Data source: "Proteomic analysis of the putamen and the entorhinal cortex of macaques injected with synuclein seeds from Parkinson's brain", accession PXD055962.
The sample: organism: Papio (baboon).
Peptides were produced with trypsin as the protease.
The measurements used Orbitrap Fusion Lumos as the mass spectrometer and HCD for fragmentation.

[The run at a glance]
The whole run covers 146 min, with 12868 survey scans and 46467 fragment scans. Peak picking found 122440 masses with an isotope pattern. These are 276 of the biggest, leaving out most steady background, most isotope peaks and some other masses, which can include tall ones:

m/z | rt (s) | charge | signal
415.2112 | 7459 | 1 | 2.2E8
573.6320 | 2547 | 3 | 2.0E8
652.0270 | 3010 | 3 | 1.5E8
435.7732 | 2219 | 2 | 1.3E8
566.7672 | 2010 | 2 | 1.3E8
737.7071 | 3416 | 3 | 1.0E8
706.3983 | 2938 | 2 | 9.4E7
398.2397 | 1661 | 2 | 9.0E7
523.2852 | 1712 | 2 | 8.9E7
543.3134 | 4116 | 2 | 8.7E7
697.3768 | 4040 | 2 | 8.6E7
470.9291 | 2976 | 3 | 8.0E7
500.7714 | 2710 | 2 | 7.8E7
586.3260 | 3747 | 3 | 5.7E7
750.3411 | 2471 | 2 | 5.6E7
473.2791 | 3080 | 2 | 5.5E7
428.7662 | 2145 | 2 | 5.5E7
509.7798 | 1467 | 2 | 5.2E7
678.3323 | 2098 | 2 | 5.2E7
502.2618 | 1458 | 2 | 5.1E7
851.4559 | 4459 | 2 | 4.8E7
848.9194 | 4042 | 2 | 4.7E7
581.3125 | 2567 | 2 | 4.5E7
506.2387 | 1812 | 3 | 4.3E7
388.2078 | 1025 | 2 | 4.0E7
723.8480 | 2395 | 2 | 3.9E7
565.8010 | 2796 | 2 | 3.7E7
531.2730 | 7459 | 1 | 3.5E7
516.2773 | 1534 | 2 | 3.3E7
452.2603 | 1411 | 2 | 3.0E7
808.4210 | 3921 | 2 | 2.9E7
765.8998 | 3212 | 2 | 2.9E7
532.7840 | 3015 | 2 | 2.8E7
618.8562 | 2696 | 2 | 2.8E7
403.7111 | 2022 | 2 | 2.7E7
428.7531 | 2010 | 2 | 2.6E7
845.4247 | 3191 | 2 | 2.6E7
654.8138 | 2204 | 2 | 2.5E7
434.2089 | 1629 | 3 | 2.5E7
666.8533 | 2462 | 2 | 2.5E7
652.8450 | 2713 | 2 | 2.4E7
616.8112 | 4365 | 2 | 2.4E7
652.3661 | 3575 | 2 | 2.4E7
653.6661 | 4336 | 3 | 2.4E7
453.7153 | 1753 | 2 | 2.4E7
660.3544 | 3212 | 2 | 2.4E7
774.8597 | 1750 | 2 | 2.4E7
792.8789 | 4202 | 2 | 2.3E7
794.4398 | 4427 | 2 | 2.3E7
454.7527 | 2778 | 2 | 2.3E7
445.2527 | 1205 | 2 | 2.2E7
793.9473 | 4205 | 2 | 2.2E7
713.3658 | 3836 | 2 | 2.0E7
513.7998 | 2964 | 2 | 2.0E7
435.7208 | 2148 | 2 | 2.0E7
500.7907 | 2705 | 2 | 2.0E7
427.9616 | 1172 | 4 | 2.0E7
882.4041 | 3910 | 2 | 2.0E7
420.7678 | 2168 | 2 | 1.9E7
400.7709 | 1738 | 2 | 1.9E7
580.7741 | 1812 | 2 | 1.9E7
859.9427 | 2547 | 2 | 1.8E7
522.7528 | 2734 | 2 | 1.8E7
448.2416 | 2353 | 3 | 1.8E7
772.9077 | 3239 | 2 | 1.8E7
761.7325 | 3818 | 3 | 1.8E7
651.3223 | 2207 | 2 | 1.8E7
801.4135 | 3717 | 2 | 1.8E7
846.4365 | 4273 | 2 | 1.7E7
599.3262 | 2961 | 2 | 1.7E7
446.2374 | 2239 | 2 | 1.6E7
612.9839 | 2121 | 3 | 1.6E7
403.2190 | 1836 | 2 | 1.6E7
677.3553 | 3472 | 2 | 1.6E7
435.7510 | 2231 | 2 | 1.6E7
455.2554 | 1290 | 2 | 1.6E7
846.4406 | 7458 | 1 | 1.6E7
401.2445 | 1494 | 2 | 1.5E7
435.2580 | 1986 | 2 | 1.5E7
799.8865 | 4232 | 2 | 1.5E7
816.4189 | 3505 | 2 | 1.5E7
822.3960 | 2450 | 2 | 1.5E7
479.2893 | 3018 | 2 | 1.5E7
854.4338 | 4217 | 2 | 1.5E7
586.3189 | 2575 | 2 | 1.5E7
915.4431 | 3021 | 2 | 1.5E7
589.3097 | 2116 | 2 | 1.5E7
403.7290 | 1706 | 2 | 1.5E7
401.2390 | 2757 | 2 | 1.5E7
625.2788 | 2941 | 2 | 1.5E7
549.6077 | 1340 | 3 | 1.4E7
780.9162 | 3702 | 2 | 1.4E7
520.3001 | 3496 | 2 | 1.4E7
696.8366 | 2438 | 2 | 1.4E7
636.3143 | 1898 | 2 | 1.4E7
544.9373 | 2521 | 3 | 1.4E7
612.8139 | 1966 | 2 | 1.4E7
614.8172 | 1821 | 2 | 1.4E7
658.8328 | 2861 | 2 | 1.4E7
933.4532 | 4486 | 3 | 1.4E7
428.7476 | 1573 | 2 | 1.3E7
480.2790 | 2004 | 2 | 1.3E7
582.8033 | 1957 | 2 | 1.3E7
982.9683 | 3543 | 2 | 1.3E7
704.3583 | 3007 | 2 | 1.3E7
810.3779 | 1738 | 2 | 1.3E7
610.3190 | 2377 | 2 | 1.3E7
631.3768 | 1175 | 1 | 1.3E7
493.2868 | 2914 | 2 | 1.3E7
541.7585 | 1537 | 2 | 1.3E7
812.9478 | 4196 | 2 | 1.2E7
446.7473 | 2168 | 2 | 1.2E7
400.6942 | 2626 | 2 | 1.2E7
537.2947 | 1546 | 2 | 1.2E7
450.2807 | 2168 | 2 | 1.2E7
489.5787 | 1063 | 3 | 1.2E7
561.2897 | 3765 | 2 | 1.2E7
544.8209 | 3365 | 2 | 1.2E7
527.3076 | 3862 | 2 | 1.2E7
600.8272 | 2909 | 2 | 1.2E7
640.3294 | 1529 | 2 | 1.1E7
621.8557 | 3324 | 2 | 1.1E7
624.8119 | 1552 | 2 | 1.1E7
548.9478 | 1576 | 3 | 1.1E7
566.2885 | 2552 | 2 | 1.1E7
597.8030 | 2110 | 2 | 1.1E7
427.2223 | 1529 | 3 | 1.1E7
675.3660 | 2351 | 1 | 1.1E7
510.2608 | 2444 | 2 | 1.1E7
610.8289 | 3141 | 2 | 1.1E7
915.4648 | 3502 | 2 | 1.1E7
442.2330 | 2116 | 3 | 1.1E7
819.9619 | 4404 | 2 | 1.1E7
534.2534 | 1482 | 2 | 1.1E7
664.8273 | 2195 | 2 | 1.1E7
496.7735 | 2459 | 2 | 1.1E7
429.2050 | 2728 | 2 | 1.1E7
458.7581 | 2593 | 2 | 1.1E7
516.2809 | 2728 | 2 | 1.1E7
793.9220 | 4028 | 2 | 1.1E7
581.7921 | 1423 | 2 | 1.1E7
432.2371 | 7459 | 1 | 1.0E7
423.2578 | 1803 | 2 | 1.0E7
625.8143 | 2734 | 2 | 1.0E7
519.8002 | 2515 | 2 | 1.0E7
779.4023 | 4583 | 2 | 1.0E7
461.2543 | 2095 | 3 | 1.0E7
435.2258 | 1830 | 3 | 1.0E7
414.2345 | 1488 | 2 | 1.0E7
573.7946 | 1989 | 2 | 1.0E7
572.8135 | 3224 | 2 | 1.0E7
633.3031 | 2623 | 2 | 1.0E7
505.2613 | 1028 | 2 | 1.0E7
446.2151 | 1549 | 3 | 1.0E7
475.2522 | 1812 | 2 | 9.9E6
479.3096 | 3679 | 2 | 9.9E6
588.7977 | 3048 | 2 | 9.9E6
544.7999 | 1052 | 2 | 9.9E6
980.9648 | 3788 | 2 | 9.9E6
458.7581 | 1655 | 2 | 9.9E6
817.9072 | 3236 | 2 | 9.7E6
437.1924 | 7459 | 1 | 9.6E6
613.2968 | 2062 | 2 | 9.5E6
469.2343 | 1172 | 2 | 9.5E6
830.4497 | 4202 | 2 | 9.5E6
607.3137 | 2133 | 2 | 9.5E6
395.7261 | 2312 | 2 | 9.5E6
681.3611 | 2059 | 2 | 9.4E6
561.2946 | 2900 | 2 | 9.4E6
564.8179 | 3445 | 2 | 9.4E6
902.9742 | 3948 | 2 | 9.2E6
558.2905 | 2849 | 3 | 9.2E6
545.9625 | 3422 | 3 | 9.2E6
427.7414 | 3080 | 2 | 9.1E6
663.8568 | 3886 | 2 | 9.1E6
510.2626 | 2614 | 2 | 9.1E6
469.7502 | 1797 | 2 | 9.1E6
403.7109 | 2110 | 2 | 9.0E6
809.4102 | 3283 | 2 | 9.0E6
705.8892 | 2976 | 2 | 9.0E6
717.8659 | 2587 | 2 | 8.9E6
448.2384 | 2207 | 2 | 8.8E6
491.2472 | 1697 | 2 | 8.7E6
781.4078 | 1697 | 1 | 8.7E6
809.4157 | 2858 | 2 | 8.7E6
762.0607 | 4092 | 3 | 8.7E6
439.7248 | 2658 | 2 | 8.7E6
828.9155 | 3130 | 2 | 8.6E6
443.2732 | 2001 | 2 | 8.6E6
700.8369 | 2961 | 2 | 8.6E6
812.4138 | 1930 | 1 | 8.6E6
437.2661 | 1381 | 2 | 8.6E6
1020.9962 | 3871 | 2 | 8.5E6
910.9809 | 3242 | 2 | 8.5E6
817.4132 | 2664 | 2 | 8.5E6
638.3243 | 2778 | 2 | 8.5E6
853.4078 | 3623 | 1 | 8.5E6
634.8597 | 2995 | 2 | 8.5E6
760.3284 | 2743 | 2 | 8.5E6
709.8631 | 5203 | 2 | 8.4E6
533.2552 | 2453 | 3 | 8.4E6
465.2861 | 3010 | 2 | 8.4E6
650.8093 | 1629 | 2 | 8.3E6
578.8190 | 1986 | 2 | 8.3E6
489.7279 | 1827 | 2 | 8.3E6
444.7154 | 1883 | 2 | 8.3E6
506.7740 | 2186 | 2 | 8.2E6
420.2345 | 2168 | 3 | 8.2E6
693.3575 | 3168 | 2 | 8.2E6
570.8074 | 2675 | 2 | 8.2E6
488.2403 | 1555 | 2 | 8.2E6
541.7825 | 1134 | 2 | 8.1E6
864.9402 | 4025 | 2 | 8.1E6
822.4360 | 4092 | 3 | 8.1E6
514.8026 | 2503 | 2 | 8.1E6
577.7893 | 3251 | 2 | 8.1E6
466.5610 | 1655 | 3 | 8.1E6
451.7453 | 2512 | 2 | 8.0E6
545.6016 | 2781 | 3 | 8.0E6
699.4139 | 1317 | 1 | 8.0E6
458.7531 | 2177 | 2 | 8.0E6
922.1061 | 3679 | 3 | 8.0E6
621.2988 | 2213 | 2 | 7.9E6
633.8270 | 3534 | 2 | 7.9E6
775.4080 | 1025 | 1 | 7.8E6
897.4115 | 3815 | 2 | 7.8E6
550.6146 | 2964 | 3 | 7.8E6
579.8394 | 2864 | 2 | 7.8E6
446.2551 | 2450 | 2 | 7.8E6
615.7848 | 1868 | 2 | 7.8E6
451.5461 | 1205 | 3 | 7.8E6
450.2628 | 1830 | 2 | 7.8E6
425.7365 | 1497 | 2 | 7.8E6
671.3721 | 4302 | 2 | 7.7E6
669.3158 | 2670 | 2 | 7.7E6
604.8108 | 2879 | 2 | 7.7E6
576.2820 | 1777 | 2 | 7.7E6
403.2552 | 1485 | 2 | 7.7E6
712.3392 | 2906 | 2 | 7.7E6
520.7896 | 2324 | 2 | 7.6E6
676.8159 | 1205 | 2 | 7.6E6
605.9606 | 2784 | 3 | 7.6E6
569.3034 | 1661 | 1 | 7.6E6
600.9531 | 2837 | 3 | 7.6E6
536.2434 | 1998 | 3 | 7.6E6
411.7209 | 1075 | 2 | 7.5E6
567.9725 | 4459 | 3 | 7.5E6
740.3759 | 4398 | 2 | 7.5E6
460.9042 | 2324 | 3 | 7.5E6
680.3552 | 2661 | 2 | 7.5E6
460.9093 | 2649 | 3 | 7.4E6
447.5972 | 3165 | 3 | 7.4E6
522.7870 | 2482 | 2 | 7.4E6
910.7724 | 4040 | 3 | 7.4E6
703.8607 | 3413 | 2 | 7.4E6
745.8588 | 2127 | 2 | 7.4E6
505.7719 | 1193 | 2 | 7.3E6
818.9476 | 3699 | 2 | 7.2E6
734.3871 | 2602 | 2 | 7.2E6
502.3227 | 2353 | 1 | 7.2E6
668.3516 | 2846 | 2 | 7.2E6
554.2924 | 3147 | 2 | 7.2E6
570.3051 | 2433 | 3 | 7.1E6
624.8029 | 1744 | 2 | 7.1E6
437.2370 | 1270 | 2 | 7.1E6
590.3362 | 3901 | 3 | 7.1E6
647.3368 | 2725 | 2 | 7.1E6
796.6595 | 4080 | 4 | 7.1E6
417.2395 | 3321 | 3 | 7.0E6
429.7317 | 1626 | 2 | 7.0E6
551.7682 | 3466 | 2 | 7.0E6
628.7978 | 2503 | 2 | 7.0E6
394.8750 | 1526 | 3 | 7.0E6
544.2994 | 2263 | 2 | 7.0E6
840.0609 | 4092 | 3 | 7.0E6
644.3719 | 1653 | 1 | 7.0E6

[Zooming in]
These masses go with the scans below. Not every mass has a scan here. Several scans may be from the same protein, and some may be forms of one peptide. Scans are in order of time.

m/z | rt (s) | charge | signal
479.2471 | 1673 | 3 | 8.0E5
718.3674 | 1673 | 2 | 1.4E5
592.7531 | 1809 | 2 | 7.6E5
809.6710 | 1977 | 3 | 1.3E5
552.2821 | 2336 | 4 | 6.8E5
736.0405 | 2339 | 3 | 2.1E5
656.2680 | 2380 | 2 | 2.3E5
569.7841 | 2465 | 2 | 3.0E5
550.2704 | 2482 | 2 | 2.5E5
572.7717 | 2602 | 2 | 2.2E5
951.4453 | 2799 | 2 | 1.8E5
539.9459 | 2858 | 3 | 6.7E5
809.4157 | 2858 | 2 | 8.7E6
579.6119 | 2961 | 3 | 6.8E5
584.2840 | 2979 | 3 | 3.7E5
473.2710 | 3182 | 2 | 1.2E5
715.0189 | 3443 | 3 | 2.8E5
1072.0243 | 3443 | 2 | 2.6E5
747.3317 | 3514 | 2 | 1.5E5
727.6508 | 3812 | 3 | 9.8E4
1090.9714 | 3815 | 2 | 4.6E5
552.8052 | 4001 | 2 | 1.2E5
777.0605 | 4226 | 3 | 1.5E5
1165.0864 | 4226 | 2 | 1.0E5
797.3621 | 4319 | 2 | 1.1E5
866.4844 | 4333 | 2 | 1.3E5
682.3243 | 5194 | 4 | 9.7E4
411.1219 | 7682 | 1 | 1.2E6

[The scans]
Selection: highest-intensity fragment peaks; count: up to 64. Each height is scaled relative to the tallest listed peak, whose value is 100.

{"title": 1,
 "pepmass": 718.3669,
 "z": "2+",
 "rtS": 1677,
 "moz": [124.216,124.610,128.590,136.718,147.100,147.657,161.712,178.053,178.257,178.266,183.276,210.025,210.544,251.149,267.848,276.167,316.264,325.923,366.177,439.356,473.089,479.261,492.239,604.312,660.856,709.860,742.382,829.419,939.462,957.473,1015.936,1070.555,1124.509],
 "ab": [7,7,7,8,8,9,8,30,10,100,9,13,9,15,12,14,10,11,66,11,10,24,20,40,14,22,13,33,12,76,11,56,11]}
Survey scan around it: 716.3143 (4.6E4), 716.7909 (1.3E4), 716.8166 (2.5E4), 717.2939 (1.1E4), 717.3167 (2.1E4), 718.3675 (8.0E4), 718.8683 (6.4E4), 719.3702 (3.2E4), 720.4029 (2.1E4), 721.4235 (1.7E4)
Candidates: {"DLHIQSHISETR": "99%"}
Annotated peaks:
276.167,y2 +TR
492.239,y4 +SE
742.382,y6 +HI
829.419,y7 +S
957.473,y8 +Q
1070.555,y9 +I
604.312,y10^2 +H
660.856,y11^2 +L
366.177,b3 +DLH
479.261,b4 +I
939.462,y8-H2O
709.860,precursor-NH3^2
251.149,internal LH

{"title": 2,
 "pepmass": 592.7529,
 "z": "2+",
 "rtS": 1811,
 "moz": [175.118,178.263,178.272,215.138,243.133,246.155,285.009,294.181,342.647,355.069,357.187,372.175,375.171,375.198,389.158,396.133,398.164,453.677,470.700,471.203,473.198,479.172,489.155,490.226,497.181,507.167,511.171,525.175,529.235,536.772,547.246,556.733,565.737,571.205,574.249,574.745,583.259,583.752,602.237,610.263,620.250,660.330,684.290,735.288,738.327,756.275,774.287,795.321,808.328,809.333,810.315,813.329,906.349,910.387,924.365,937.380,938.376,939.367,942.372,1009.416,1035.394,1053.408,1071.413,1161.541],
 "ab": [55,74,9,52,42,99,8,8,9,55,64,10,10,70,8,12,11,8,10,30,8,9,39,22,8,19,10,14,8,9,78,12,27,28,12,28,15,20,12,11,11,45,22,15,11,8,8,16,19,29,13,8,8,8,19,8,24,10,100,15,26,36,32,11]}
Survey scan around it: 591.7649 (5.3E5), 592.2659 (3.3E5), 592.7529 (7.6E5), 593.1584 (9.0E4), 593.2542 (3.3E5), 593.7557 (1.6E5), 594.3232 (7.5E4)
Candidates: {"IEEELGDEAR, carrying an aluminium ion in place of three protons (+23.958 Da) at an undetermined site": "90%"}
Annotated peaks:
175.118,y1 +R
246.155,y2 +A
375.198,y3 +E
490.226,y4 +D
547.246,y5 +G
660.330,y6 +L
942.372,y8 +E(al)E
1071.413,y9 +E
243.133,b2 +IE
396.133,b3 +E(al)
525.175,b4 +E
810.315,b7 +LGD
357.187,y3-H2O
473.198,y4-NH3
529.235,y5-H2O
924.365,y8-H2O
1053.408,y9-H2O
507.167,b4-H2O
620.250,b5-H2O
215.138,a2
497.181,a4
583.752,precursor-H2O^2

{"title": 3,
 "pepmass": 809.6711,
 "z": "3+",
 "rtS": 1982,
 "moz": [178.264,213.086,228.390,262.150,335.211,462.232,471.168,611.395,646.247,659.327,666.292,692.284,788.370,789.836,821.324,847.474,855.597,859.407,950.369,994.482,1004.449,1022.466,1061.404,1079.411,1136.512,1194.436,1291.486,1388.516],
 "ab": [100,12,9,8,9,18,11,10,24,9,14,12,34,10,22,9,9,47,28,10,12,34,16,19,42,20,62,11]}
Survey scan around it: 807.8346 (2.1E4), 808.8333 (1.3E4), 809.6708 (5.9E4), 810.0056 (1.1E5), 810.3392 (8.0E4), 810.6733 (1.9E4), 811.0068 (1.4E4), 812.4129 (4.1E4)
Candidates: {"R(me)ASVC(cam)AEAYNPDEEEDDAESR": "75%", "RASVC(cam)AE(me)AYNPDEEEDDAESR": "5%", "something unlisted": "20%"}
Annotated peaks (first sequence):
262.150,y2 +SR
462.232,y4 +AE
692.284,y6 +DD
821.324,y7 +E
950.369,y8 +E
1079.411,y9 +E
1194.436,y10 +D
1291.486,y11 +P
646.247,y11^2
659.327,b6
788.370,b7 +E
859.407,b8 +A
1022.466,b9 +Y
1136.512,b10 +N
1061.404,y9-H2O
1388.516,y12-NH3
1004.449,b9-H2O
666.292,b12-NH3^2
213.086,internal PD
471.168,internal PDEE

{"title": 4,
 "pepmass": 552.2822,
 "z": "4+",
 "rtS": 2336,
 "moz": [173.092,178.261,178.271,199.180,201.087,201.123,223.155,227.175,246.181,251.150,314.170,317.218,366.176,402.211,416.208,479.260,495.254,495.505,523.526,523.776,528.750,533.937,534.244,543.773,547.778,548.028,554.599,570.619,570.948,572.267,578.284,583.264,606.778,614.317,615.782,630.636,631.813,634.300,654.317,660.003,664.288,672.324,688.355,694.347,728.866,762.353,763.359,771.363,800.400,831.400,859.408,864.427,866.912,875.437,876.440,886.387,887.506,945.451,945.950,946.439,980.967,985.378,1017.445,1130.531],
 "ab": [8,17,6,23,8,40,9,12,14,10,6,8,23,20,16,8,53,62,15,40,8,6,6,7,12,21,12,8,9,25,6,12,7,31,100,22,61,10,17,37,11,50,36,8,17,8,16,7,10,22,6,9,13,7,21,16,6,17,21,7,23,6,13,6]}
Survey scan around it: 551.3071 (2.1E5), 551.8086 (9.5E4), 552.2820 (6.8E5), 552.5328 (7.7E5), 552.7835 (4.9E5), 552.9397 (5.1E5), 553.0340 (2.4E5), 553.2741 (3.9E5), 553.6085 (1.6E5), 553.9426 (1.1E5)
Candidates: {"DLHIQSHISETRDEVEAVK": "99%"}
Annotated peaks:
246.181,y2 +VK
317.218,y3 +A
523.776,y9^2
631.813,y11^2 +SE
688.355,y12^2 +I
800.400,y14^2 +SH
533.937,y14^3
864.427,y15^2 +Q
614.317,y16^3 +I
660.003,y17^3 +H
495.254,y17^4
523.526,y18^4 +L
366.176,b3 +DLH
479.260,b4 +I
694.347,b6 +QS
416.208,b7^2 +H
554.599,b14^3
945.451,b16^2 +VE
630.636,b16^3
980.967,b17^2 +A
654.317,b17^3
201.123,a2
547.778,precursor-H2O^4
548.028,precursor-NH3^4
223.155,internal LH-CO
251.150,internal LH
495.505,y17^4+i
945.950,b16^2+i
Another precursor seems to contribute: EALLSSAVDHGSDEVK/3 at m/z 552.94, with b2 201.087, b3 314.170, y6 634.300, y7 771.363, y8 886.387

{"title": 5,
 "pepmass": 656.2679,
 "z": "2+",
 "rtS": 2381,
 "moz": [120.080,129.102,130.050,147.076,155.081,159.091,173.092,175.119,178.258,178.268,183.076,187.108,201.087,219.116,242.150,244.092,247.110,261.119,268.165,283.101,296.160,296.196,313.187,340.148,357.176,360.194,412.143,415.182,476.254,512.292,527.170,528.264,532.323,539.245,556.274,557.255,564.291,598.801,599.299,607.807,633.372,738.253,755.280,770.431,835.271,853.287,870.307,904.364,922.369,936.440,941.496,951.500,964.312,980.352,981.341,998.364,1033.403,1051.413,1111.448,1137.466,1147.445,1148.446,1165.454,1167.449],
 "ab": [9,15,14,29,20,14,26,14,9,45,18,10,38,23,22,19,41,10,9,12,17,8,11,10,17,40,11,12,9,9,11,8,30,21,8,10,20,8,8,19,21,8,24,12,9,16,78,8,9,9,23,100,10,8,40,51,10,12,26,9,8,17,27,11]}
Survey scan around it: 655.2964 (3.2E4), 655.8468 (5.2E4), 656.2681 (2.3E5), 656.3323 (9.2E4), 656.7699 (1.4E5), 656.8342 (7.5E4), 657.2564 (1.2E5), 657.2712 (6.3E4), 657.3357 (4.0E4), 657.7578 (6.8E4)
Candidates: {"EALQDVEDENQ and a sodium ion in place of a proton (+21.982 Da), position not fixed by the fragments": "90%"}
Annotated peaks:
147.076,y1 +Q
261.119,y2 +N
527.170,y4 +D(na)E
755.280,y6 +VE
870.307,y7 +D
998.364,y8 +Q
1111.448,y9 +L
201.087,b2 +EA
557.255,b5 +LQD
922.369,b8 +VED(na)
1051.413,b9 +E
1165.454,b10 +N
130.050,y1-NH3
244.092,y2-NH3
738.253,y6-NH3
853.287,y7-NH3
980.352,y8-H2O
981.341,y8-NH3
183.076,b2-H2O
296.160,b3-H2O
539.245,b5-H2O
904.364,b8-H2O
1033.403,b9-H2O
1147.445,b10-H2O
173.092,a2
1137.466,a10
242.150,internal LQ
313.187,internal ALQ
357.176,internal LQD

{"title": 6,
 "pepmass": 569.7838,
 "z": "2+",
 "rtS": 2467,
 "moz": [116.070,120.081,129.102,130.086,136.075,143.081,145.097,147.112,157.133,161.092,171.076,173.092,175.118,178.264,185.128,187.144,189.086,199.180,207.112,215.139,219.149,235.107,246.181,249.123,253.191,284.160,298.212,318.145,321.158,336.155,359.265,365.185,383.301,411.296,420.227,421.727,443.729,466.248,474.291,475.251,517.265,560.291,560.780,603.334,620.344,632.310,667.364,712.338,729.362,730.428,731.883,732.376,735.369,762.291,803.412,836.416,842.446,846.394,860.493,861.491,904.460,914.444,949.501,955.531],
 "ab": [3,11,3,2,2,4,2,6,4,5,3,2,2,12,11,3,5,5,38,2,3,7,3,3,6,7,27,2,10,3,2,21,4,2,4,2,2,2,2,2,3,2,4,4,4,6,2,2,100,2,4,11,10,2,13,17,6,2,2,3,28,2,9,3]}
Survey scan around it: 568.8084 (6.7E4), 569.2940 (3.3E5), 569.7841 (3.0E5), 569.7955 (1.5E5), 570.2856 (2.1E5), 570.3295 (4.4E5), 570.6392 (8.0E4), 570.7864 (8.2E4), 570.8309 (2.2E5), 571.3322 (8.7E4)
Candidates: {"SFTAEEDIVK": "99%"}
Annotated peaks:
147.112,y1 +K
246.181,y2 +V
359.265,y3 +I
474.291,y4 +D
603.334,y5 +E
732.376,y6 +E
803.412,y7 +A
904.460,y8 +T
235.107,b2 +SF
336.155,b3 +T
129.102,y1-H2O
130.086,y1-NH3
443.729,y8-H2O^2
517.265,y9-H2O^2
318.145,b3-H2O
762.291,b7-H2O
207.112,a2
560.780,precursor-H2O^2
120.081,Imm-F
Another precursor seems to contribute: LAIIPGGGGTQR/2 at m/z 570.33, with y1 175.118, b2 185.128, b3 298.212, b4 411.296, y7 632.310, y8 729.362, y9 842.446, y10 955.531

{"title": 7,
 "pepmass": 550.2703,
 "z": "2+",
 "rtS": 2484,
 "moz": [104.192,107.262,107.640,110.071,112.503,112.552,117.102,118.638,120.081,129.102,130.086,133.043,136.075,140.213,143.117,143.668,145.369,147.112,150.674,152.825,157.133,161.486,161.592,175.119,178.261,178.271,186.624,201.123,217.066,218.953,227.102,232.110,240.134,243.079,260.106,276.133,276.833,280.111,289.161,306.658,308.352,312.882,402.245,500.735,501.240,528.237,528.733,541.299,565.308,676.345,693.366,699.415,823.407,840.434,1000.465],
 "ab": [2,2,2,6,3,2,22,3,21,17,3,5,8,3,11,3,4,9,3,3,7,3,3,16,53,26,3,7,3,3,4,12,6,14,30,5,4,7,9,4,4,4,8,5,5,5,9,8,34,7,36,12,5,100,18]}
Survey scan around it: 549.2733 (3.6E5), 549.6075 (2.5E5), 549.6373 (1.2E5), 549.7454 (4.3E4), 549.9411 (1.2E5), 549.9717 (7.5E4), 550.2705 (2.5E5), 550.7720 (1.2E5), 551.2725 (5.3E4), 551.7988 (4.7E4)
Candidates: {"VC(cam)FQYINR": "99%"}
Annotated peaks:
175.119,y1 +R
289.161,y2 +N
402.245,y3 +I
565.308,y4 +Y
693.366,y5 +Q
840.434,y6 +F
1000.465,y7 +C(cam)
500.735,y7^2
260.106,b2 +VC(cam)
676.345,y5-NH3
823.407,y6-NH3
232.110,a2
276.133,internal FQ
120.081,Imm-F
133.043,Imm-C(cam)
136.075,Imm-Y
501.240,y7^2+i

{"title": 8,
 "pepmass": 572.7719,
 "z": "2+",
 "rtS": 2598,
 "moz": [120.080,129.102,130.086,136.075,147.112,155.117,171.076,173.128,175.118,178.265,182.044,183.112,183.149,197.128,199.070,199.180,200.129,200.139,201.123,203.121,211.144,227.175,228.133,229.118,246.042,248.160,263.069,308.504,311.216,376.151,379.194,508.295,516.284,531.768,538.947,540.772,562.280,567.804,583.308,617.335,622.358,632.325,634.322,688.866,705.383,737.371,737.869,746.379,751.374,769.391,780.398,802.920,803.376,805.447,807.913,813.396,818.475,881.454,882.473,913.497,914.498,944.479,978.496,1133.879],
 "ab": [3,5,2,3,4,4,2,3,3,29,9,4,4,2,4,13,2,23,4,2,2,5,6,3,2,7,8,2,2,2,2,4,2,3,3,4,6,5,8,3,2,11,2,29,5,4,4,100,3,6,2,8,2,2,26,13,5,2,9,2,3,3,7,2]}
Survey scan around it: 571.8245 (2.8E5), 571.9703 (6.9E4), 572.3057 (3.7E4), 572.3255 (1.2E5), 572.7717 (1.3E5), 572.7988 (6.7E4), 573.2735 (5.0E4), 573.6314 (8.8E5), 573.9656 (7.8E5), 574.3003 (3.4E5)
Candidates: {"DM(ox)LM(ox)QFVTK": "90%"}
Annotated peaks:
147.112,y1 +K
248.160,y2 +T
622.358,y5 +QFV
769.391,y6 +M(ox)
882.473,y7 +L
263.069,b2 +DM(ox)
376.151,b3 +L
129.102,y1-H2O
130.086,y1-NH3
751.374,y6-H2O
818.475,y7-CH4SO
199.070,b2-CH4SO
540.772,precursor-CH4SO^2
120.080,Imm-F
Another precursor seems to contribute: NLDIERPTYTNLNR/3 at m/z 573.63, with y1 175.118, b2 228.133, y4 516.284, y5 617.335, y6 780.398, y8 978.496

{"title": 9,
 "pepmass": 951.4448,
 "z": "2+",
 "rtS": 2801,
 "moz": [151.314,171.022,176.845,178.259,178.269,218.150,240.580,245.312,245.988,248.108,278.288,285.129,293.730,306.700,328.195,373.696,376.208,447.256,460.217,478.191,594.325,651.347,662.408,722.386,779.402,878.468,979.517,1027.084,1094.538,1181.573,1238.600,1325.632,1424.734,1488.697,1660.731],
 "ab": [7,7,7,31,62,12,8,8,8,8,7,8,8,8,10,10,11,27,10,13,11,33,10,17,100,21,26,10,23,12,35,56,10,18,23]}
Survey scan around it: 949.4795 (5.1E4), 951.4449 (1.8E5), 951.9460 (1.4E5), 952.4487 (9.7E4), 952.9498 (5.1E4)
Candidates: not identified

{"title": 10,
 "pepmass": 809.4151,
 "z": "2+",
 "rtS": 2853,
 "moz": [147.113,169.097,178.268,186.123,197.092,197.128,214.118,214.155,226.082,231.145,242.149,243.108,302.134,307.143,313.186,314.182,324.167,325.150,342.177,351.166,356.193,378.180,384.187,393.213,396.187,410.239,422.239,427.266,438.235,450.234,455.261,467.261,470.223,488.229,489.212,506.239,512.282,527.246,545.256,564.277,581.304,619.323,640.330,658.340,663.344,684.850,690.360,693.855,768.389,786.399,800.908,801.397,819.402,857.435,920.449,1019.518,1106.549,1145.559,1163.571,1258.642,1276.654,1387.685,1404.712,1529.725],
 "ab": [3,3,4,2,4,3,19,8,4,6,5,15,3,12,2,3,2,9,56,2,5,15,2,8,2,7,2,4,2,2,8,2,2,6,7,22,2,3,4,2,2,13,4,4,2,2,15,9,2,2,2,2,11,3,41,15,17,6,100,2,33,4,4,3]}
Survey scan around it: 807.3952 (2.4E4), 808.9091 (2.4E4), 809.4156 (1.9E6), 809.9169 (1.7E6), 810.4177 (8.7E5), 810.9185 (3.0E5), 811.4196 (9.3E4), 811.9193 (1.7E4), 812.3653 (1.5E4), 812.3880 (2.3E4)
Candidates: {"VNQIGSVTEAIQAC(cam)K": "99%"}
Annotated peaks:
147.113,y1 +K
307.143,y2 +C(cam)
378.180,y3 +A
506.239,y4 +Q
619.323,y5 +I
690.360,y6 +A
819.402,y7 +E
920.449,y8 +T
1019.518,y9 +V
1106.549,y10 +S
1163.571,y11 +G
1276.654,y12 +I
1404.712,y13 +Q
214.118,b2 +VN
342.177,b3 +Q
455.261,b4 +I
512.282,b5 +G
488.229,y4-H2O
489.212,y4-NH3
801.397,y7-H2O
1145.559,y11-H2O
1258.642,y12-H2O
1387.685,y13-NH3
693.855,y13-H2O^2
197.092,b2-NH3
324.167,b3-H2O
325.150,b3-NH3
438.235,b4-NH3
581.304,b6-H2O
186.123,a2
314.182,a3
427.266,a4
800.908,precursor-NH3^2
214.155,internal QI-CO
242.149,internal QI
243.108,internal NQ
302.134,internal TEA
313.186,internal AIQ
356.193,internal NQI

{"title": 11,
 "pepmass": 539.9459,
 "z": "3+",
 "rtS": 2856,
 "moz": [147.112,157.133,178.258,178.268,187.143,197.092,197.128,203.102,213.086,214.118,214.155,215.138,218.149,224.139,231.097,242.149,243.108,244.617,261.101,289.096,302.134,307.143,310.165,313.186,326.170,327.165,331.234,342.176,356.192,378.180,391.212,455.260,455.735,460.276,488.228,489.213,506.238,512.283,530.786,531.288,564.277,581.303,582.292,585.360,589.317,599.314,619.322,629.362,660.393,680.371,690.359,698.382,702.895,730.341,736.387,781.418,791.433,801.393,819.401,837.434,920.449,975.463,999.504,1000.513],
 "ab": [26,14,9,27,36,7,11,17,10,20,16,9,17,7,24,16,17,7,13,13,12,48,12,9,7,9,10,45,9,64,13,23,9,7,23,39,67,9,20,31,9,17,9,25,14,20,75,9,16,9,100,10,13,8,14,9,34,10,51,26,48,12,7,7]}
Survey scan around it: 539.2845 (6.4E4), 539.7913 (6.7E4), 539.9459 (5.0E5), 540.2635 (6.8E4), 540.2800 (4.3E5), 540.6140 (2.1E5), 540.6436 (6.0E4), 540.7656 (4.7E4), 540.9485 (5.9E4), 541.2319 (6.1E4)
Same neutral mass as scan 10, at another charge and at about the same time. The peaks in common include scan 10's y1, y2, y3, y4, y5, y6, y7 and y8.
Candidates: {"VNQIGSVTEAIQAC(cam)K": "99%"}
Annotated peaks:
147.112,y1 +K
307.143,y2 +C(cam)
378.180,y3 +A
506.238,y4 +Q
619.322,y5 +I
310.165,y5^2
690.359,y6 +A
819.401,y7 +E
920.449,y8 +T
582.292,y11^2 +GSV
214.118,b2 +VN
342.176,b3 +Q
455.260,b4 +I
512.283,b5 +G
599.314,b6 +S
698.382,b7 +V
999.504,b10 +TEA
488.228,y4-H2O
489.213,y4-NH3
801.393,y7-H2O
197.092,b2-NH3
581.303,b6-H2O
680.371,b7-H2O
781.418,b8-H2O
203.102,internal TE-CO
213.086,internal TE-H2O
214.155,internal QI-CO
231.097,internal TE
242.149,internal QI
243.108,internal NQ
302.134,internal TEA
313.186,internal AIQ
356.192,internal NQI
1000.513,b10+i

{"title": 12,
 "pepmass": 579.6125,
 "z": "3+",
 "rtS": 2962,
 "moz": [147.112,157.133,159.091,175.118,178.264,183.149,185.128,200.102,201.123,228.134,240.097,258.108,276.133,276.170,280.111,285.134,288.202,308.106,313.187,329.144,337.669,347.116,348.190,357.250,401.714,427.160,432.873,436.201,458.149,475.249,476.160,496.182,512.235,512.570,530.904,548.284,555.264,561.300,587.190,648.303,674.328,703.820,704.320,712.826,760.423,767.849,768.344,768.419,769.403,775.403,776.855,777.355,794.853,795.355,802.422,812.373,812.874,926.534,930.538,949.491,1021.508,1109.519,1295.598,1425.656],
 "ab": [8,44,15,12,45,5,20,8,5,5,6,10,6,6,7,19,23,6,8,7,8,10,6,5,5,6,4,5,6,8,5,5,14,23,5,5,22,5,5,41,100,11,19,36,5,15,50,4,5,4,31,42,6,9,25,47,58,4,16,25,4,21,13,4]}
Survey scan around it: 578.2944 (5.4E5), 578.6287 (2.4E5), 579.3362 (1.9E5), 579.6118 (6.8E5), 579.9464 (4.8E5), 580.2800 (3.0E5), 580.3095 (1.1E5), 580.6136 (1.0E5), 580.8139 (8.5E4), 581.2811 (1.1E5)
Candidates: {"LAQEWC(cam)FKPC(cam)EIR": "99%"}
Annotated peaks:
175.118,y1 +R
288.202,y2 +I
674.328,y5 +PC(cam)E
337.669,y5^2
802.422,y6 +K
401.714,y6^2
949.491,y7 +F
475.249,y7^2
1109.519,y8 +C(cam)
555.264,y8^2
1295.598,y9 +W
648.303,y9^2
712.826,y10^2 +E
776.855,y11^2 +Q
812.373,y12^2 +A
185.128,b2 +LA
313.187,b3 +Q
703.820,y10-H2O^2
767.849,y11-H2O^2
768.344,y11-NH3^2
157.133,a2
200.102,internal AQ
240.097,internal QE-H2O
258.108,internal QE
276.170,internal FK
280.111,internal C(cam)F-CO
308.106,internal C(cam)F
329.144,internal AQE
347.116,internal WC(cam)
436.201,internal C(cam)FK
458.149,internal EWC(cam)-H2O
476.160,internal EWC(cam)
159.091,Imm-W
704.320,y10-H2O^2+i
777.355,y11^2+i
812.874,y12^2+i

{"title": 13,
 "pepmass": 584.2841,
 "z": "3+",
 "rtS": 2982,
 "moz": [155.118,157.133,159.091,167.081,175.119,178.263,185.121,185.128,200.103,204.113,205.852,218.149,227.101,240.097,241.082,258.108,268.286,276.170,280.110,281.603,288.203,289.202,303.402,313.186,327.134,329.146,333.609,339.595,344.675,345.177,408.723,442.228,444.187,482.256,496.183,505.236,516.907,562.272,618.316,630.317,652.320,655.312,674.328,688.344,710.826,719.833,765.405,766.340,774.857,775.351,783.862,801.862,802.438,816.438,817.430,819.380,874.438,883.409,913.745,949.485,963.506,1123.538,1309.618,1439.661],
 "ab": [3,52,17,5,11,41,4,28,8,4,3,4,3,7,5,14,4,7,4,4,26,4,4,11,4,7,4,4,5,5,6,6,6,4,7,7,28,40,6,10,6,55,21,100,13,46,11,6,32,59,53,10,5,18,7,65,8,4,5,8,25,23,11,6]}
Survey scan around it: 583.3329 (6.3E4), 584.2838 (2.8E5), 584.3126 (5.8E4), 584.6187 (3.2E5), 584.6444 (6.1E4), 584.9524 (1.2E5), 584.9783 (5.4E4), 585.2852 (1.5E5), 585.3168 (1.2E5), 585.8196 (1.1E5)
Relative to scan 12, the neutral mass is about 14.01 Da heavier. The peaks in common include that scan's b2, b3, y1 and y2. Moved by the same mass, divided by the ion's charge: that scan's y5 to 688.344, y5^2 to 344.675, y6 to 816.438, y6^2 to 408.723, y7 to 963.506.
Candidates: {"LAQEWC(cam)FKPC(cam)E(me)IR": "85%", "something unlisted": "15%"}
Annotated peaks:
175.119,y1 +R
288.203,y2 +I
688.344,y5 +PC(cam)E(me)
344.675,y5^2
816.438,y6 +K
408.723,y6^2
963.506,y7 +F
482.256,y7^2
1123.538,y8 +C(cam)
562.272,y8^2
1309.618,y9 +W
655.312,y9^2
719.833,y10^2 +E
783.862,y11^2 +Q
819.380,y12^2 +A
185.128,b2 +LA
313.186,b3 +Q
442.228,b4 +E
710.826,y10-H2O^2
774.857,y11-H2O^2
775.351,y11-NH3^2
157.133,a2
200.103,internal AQ
240.097,internal QE-H2O
258.108,internal QE
276.170,internal FK
329.146,internal AQE
444.187,internal QEW
159.091,Imm-W

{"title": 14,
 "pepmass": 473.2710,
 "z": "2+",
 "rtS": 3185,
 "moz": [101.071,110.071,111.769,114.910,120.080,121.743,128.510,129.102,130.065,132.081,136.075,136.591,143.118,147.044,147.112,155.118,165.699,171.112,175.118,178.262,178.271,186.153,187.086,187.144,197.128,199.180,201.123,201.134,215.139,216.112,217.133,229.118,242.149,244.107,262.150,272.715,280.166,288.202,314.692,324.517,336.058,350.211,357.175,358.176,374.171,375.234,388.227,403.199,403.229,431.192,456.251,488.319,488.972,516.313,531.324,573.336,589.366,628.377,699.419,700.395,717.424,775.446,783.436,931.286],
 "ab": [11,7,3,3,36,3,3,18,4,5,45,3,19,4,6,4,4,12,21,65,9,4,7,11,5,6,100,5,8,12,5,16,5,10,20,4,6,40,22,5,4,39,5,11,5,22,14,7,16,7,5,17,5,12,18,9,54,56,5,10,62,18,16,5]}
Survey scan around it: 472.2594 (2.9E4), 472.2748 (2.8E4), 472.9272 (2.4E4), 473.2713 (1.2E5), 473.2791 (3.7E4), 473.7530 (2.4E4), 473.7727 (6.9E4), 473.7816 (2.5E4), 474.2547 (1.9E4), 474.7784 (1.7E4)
Candidates: {"QDLTLLSR": "70%", "something unlisted": "30%"}
Annotated peaks:
175.118,y1 +R
262.150,y2 +S
375.234,y3 +L
488.319,y4 +L
589.366,y5 +T
357.175,b3 +QDL
101.071,a1

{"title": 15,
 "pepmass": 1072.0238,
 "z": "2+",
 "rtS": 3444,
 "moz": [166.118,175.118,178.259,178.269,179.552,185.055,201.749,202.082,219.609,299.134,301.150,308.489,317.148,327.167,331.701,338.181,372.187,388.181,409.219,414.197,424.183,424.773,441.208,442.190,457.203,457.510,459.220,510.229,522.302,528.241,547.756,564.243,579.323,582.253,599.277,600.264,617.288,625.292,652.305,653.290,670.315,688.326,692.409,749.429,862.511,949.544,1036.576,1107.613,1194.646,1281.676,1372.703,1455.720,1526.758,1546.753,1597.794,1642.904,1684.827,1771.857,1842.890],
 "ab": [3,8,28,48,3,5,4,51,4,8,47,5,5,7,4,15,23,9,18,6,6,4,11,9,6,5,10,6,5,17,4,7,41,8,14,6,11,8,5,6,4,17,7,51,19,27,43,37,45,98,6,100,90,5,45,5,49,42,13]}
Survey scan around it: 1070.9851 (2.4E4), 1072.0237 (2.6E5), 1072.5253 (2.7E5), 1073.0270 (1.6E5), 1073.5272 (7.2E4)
Candidates: {"SNVASSAAC(pam)SSASSLGLGLAYR": "90%"}
Annotated peaks:
175.118,y1 +R
338.181,y2 +Y
409.219,y3 +A
522.302,y4 +L
579.323,y5 +G
692.409,y6 +L
749.429,y7 +G
862.511,y8 +L
949.544,y9 +S
1036.576,y10 +S
1107.613,y11 +A
1194.646,y12 +S
1281.676,y13 +S
1455.720,y14 +C(pam)
1526.758,y15 +A
1597.794,y16 +A
1684.827,y17 +S
1771.857,y18 +S
1842.890,y19 +A
202.082,b2 +SN
301.150,b3 +V
372.187,b4 +A
459.220,b5 +S
617.288,b7 +SA
688.326,b8 +A
185.055,b2-NH3
441.208,b5-H2O
442.190,b5-NH3
528.241,b6-H2O
599.277,b7-H2O
600.264,b7-NH3
670.315,b8-H2O

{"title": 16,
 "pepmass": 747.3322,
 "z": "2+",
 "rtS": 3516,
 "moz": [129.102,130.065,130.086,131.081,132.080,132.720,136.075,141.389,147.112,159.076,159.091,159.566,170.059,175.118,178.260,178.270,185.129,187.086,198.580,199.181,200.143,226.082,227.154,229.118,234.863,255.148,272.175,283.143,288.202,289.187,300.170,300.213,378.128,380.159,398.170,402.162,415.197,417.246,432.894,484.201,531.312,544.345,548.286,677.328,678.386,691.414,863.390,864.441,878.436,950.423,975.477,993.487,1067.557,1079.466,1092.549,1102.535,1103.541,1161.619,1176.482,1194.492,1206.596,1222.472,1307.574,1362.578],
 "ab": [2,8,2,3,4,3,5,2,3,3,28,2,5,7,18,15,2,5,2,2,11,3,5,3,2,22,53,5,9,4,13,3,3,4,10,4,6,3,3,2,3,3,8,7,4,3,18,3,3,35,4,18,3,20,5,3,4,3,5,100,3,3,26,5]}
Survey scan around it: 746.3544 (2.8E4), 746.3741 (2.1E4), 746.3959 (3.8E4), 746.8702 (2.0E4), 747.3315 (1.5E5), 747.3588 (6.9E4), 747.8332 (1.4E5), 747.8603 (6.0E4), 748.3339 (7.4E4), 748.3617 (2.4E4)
Candidates: {"WLDESDAEMELR": "99%"}
Annotated peaks:
175.118,y1 +R
288.202,y2 +L
417.246,y3 +E
548.286,y4 +M
677.328,y5 +E
863.390,y7 +DA
950.423,y8 +S
1079.466,y9 +E
1194.492,y10 +D
1307.574,y11 +L
300.170,b2 +WL
415.197,b3 +D
1176.482,y10-H2O
272.175,a2
229.118,internal LD
159.091,Imm-W

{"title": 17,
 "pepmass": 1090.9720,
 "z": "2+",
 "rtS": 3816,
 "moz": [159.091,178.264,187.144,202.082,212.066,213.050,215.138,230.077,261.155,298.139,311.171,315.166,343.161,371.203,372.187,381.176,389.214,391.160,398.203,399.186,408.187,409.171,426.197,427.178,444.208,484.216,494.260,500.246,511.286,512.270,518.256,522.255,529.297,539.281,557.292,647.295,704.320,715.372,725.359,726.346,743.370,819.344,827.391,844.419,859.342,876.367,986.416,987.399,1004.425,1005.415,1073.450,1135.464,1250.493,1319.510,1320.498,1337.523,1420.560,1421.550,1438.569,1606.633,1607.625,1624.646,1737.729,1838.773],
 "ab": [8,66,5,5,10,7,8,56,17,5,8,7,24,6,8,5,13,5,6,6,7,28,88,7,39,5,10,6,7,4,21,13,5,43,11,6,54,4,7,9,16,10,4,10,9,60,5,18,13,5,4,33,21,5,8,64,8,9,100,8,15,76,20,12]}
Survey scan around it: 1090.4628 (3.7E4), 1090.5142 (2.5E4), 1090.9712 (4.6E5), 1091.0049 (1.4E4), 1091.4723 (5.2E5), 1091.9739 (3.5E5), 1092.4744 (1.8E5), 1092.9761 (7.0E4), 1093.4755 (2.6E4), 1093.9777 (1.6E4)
Candidates: {"DNLTLWTSDMQGDGEEQNK": "99%"}
Annotated peaks:
261.155,y2 +NK
389.214,y3 +Q
518.256,y4 +E
647.295,y5 +E
704.320,y6 +G
819.344,y7 +D
876.367,y8 +G
1004.425,y9 +Q
1135.464,y10 +M
1250.493,y11 +D
1337.523,y12 +S
1438.569,y13 +T
1624.646,y14 +W
1737.729,y15 +L
1838.773,y16 +T
230.077,b2 +DN
343.161,b3 +L
444.208,b4 +T
557.292,b5 +L
743.370,b6 +W
844.419,b7 +T
371.203,y3-H2O
372.187,y3-NH3
500.246,y4-H2O
859.342,y8-NH3
986.416,y9-H2O
987.399,y9-NH3
1319.510,y12-H2O
1320.498,y12-NH3
1420.560,y13-H2O
1421.550,y13-NH3
1606.633,y14-H2O
1607.625,y14-NH3
212.066,b2-H2O
213.050,b2-NH3
426.197,b4-H2O
427.178,b4-NH3
539.281,b5-H2O
725.359,b6-H2O
726.346,b6-NH3
827.391,b7-NH3
202.082,a2
315.166,a3
529.297,a5
715.372,a6
187.144,internal LT-CO
215.138,internal LT
159.091,Imm-W

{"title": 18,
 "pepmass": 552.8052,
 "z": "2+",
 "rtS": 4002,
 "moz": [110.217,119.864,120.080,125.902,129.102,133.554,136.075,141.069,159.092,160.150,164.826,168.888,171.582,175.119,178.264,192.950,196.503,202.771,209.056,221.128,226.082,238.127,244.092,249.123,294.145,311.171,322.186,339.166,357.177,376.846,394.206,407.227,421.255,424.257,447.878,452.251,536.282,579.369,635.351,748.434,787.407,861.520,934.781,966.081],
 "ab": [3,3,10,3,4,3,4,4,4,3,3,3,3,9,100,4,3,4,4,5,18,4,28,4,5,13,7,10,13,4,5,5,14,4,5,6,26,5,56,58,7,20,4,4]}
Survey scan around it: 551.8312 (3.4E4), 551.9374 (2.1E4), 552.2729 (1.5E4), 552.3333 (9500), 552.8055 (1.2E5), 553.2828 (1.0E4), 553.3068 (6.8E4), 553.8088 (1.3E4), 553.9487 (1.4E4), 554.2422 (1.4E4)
Candidates: {"ENIIVDVFR": "99%"}
Annotated peaks:
175.119,y1 +R
322.186,y2 +F
421.255,y3 +V
536.282,y4 +D
635.351,y5 +V
748.434,y6 +I
861.520,y7 +I
244.092,b2 +EN
357.177,b3 +I
226.082,b2-H2O
339.166,b3-H2O
452.251,b4-H2O
120.080,Imm-F

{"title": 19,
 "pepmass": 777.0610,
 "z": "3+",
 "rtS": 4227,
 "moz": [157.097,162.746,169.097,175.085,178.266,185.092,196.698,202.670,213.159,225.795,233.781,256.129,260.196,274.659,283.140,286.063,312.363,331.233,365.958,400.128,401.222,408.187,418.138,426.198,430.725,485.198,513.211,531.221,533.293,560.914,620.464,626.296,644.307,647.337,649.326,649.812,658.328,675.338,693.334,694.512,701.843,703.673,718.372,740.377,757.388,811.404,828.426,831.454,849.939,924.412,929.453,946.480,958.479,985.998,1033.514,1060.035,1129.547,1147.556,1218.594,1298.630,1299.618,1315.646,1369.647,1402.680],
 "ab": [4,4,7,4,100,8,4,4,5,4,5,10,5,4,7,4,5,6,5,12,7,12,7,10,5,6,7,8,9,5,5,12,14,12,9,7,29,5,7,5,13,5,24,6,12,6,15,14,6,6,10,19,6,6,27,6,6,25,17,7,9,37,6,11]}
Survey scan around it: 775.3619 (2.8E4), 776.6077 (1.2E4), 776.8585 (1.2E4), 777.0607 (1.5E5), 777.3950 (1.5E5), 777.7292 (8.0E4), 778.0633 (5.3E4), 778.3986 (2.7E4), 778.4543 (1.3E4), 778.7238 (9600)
Candidates: {"E(me)NC(cam)LILAVSPANSDLANSDALK": "90%"}
Annotated peaks:
260.196,y2 +LK
331.233,y3 +A
533.293,y5 +SD
647.337,y6 +N
718.372,y7 +A
831.454,y8 +L
946.480,y9 +D
1033.514,y10 +S
1147.556,y11 +N
1218.594,y12 +A
1315.646,y13 +P
658.328,y13^2
1402.680,y14 +S
701.843,y14^2
418.138,b3 +E(me)NC(cam)
531.221,b4 +L
644.307,b5 +I
757.388,b6 +L
828.426,b7 +A
929.453,y9-NH3
1129.547,y11-H2O
1298.630,y13-NH3
649.326,y13-H2O^2
649.812,y13-NH3^2
693.334,y14-NH3^2
400.128,b3-H2O
513.211,b4-H2O
626.296,b5-H2O
811.404,b7-NH3
157.097,internal SP-CO
169.097,internal PA
185.092,internal SP
256.129,internal SPA
283.140,internal PAN
485.198,internal PANSD

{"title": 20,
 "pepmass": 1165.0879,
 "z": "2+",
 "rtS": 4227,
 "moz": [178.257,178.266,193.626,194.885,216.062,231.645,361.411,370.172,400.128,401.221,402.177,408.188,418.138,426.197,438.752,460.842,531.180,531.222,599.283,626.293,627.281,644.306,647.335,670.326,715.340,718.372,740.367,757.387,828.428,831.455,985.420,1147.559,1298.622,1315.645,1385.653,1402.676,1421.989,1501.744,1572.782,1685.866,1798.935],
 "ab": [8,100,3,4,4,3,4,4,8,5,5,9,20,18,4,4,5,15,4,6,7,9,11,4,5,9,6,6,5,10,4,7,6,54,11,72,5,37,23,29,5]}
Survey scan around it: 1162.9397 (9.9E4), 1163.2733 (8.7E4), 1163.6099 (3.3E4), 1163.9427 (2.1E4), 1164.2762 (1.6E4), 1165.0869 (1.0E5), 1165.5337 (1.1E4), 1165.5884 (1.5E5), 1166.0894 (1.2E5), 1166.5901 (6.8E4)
Same neutral mass as scan 19, in a different charge state and at about the same time. Recurring here: scan 19's b6, b7, y6, y7, y8, y11, y13 and y14.
Candidates: {"E(me)NC(cam)LILAVSPANSDLANSDALK": "85%", "something unlisted": "15%"}
Annotated peaks:
647.335,y6
718.372,y7 +A
831.455,y8 +L
1147.559,y11 +NSD
1315.645,y13 +PA
1402.676,y14 +S
1501.744,y15 +V
1572.782,y16 +A
1685.866,y17 +L
1798.935,y18 +I
418.138,b3 +E(me)NC(cam)
531.222,b4 +L
644.306,b5 +I
757.387,b6 +L
828.428,b7 +A
1298.622,y13-NH3
1385.653,y14-NH3
400.128,b3-H2O
626.293,b5-H2O
627.281,b5-NH3
740.367,b6-NH3
370.172,internal SPAN

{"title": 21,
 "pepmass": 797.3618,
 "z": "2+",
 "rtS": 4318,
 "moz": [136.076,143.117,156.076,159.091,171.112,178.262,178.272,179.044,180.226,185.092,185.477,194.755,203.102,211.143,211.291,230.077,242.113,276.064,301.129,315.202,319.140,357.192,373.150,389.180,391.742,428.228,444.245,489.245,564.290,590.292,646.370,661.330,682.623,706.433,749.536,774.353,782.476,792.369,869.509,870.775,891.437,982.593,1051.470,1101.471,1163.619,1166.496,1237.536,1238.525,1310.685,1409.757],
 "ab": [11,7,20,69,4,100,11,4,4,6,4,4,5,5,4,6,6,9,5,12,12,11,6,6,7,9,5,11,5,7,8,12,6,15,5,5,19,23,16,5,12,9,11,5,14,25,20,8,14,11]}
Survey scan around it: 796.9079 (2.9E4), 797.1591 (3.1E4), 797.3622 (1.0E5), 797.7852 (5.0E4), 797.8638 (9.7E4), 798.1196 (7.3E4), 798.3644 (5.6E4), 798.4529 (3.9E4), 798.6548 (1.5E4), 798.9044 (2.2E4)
Candidates: {"GLWADC(cam)VMATGLYH": "99%"}
Annotated peaks:
156.076,y1 +H
319.140,y2 +Y
489.245,y4 +GL
590.292,y5 +T
661.330,y6 +A
792.369,y7 +M
891.437,y8 +V
1051.470,y9 +C(cam)
1166.496,y10 +D
1237.536,y11 +A
171.112,b2 +GL
357.192,b3 +W
428.228,b4 +A
301.129,y2-H2O
774.353,y7-H2O
143.117,a2
276.064,internal DC(cam)
373.150,internal WAD
136.076,Imm-Y
159.091,Imm-W

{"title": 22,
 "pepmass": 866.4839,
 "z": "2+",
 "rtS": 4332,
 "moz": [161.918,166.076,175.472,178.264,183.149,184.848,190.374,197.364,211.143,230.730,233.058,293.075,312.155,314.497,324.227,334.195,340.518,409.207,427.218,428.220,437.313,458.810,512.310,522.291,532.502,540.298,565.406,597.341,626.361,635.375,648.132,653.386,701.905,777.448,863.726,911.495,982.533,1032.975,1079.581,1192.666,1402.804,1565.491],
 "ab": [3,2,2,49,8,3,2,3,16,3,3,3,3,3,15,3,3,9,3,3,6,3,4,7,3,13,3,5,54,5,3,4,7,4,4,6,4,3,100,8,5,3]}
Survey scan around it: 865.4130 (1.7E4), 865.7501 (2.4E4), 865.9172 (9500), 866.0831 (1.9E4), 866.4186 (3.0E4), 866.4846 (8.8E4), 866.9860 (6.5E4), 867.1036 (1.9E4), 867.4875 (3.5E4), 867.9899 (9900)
Candidates: {"LSEPLLPAGLDPGSPLR": "90%"}
Annotated peaks:
626.361,y6
911.495,y9 +GLD
982.533,y10 +A
1079.581,y11 +P
1192.666,y12 +L
1402.804,y14 +PL
701.905,y14^2
427.218,b4
540.298,b5 +L
653.386,b6 +L
312.155,b3-H2O
409.207,b4-H2O
522.291,b5-H2O
635.375,b6-H2O
512.310,a5
183.149,internal PL-CO
211.143,internal PL
324.227,internal PLL

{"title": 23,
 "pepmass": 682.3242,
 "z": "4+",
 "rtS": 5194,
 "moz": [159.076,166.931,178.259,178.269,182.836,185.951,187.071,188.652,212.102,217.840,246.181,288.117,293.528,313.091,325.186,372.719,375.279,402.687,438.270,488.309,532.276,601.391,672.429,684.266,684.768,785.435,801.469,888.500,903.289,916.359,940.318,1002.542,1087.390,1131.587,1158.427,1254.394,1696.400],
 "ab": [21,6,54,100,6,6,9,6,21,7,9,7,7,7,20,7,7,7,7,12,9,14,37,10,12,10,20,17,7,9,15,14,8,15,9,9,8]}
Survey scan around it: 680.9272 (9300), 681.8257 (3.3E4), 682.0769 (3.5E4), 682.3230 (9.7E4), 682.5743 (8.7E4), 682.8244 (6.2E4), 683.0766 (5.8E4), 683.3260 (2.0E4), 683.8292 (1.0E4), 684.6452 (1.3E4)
Candidates: {"DATNVGDEGGFAPNILENSEALELVK with an aluminium ion in place of three protons (+23.958 Da); the site is not settled": "90%"}
Annotated peaks:
246.181,y2 +VK
488.309,y4 +EL
601.391,y5 +L
672.429,y6 +A
801.469,y7 +E
888.500,y8 +S
1002.542,y9 +N
1131.587,y10 +E
187.071,b2 +DA
288.117,b3 +T
940.318,b10
1087.390,b11 +F
1158.427,b12 +A
159.076,a2
325.186,internal PNI
438.270,internal PNIL

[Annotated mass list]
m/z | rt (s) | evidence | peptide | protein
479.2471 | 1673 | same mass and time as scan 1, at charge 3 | DLHIQSHISETR | GDA
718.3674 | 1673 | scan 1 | DLHIQSHISETR | GDA
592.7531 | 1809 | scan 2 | IEEELGDEAR with an aluminium ion in place of three protons (+23.958 Da); the site is not settled | ENO2
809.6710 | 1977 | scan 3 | R(me)ASVC(cam)AEAYNPDEEEDDAESR (site uncertain) | PRKAR2B
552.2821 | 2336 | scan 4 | DLHIQSHISETRDEVEAVK | GDA
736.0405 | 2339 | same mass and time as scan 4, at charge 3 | DLHIQSHISETRDEVEAVK | GDA
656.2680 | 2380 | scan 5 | EALQDVEDENQ and a sodium ion in place of a proton (+21.982 Da), position not fixed by the fragments | YWHAE
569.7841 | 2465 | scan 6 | SFTAEEDIVK | AP3B2
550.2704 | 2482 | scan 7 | VC(cam)FQYINR | PADI2
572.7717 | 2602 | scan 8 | DM(ox)LM(ox)QFVTK | DNM1
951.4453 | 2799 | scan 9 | not assigned | -
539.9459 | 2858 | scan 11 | VNQIGSVTEAIQAC(cam)K | ENO2
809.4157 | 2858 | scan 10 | VNQIGSVTEAIQAC(cam)K | ENO2
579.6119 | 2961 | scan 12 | LAQEWC(cam)FKPC(cam)EIR | GDA
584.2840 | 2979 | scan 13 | LAQEWC(cam)FKPC(cam)E(me)IR | GDA
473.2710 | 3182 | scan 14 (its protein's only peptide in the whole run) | QDLTLLSR (uncertain) | SBF2, if the peptide is right (rests on one peptide)
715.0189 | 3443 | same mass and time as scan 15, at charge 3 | SNVASSAAC(pam)SSASSLGLGLAYR | INA
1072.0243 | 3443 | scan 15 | SNVASSAAC(pam)SSASSLGLGLAYR | INA
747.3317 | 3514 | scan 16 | WLDESDAEMELR | HACD3
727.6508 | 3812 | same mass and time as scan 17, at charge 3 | DNLTLWTSDMQGDGEEQNK | YWHAE
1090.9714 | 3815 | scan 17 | DNLTLWTSDMQGDGEEQNK | YWHAE
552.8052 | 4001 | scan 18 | ENIIVDVFR | TMEM126A
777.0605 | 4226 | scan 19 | E(me)NC(cam)LILAVSPANSDLANSDALK | DNM1
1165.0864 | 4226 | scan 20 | E(me)NC(cam)LILAVSPANSDLANSDALK | DNM1
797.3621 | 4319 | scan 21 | GLWADC(cam)VMATGLYH | CLDN11
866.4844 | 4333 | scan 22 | LSEPLLPAGLDPGSPLR | TTYH1
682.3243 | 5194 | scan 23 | DATNVGDEGGFAPNILENSEALELVK with an aluminium ion in place of three protons (+23.958 Da); the site is not settled | ENO2
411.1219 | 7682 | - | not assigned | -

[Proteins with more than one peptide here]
- Scans 1, 4, 12 and 13: 3 peptides of Guanine deaminase (GDA, A0A096P1R9, Papio anubis). These scans cover residues 54-66 and 234-252 of its 472 residues.
- Scans 2, 10, 11 and 23: 3 peptides of phosphopyruvate hydratase (ENO2, A0A096MTX5, Papio anubis). These scans cover residues 203-228, 344-358 and 413-422 of its 434 residues.
- Scans 5 and 17: 2 peptides of 14-3-3 protein epsilon (YWHAE, A0A096P296, Papio anubis). These scans cover residues 226-255 of its 255 residues.
- Scans 8, 19 and 20: 2 peptides of Dynamin-1 (DNM1, A0A096P0L7, Papio anubis). These scans cover residues 158-188 of its 864 residues.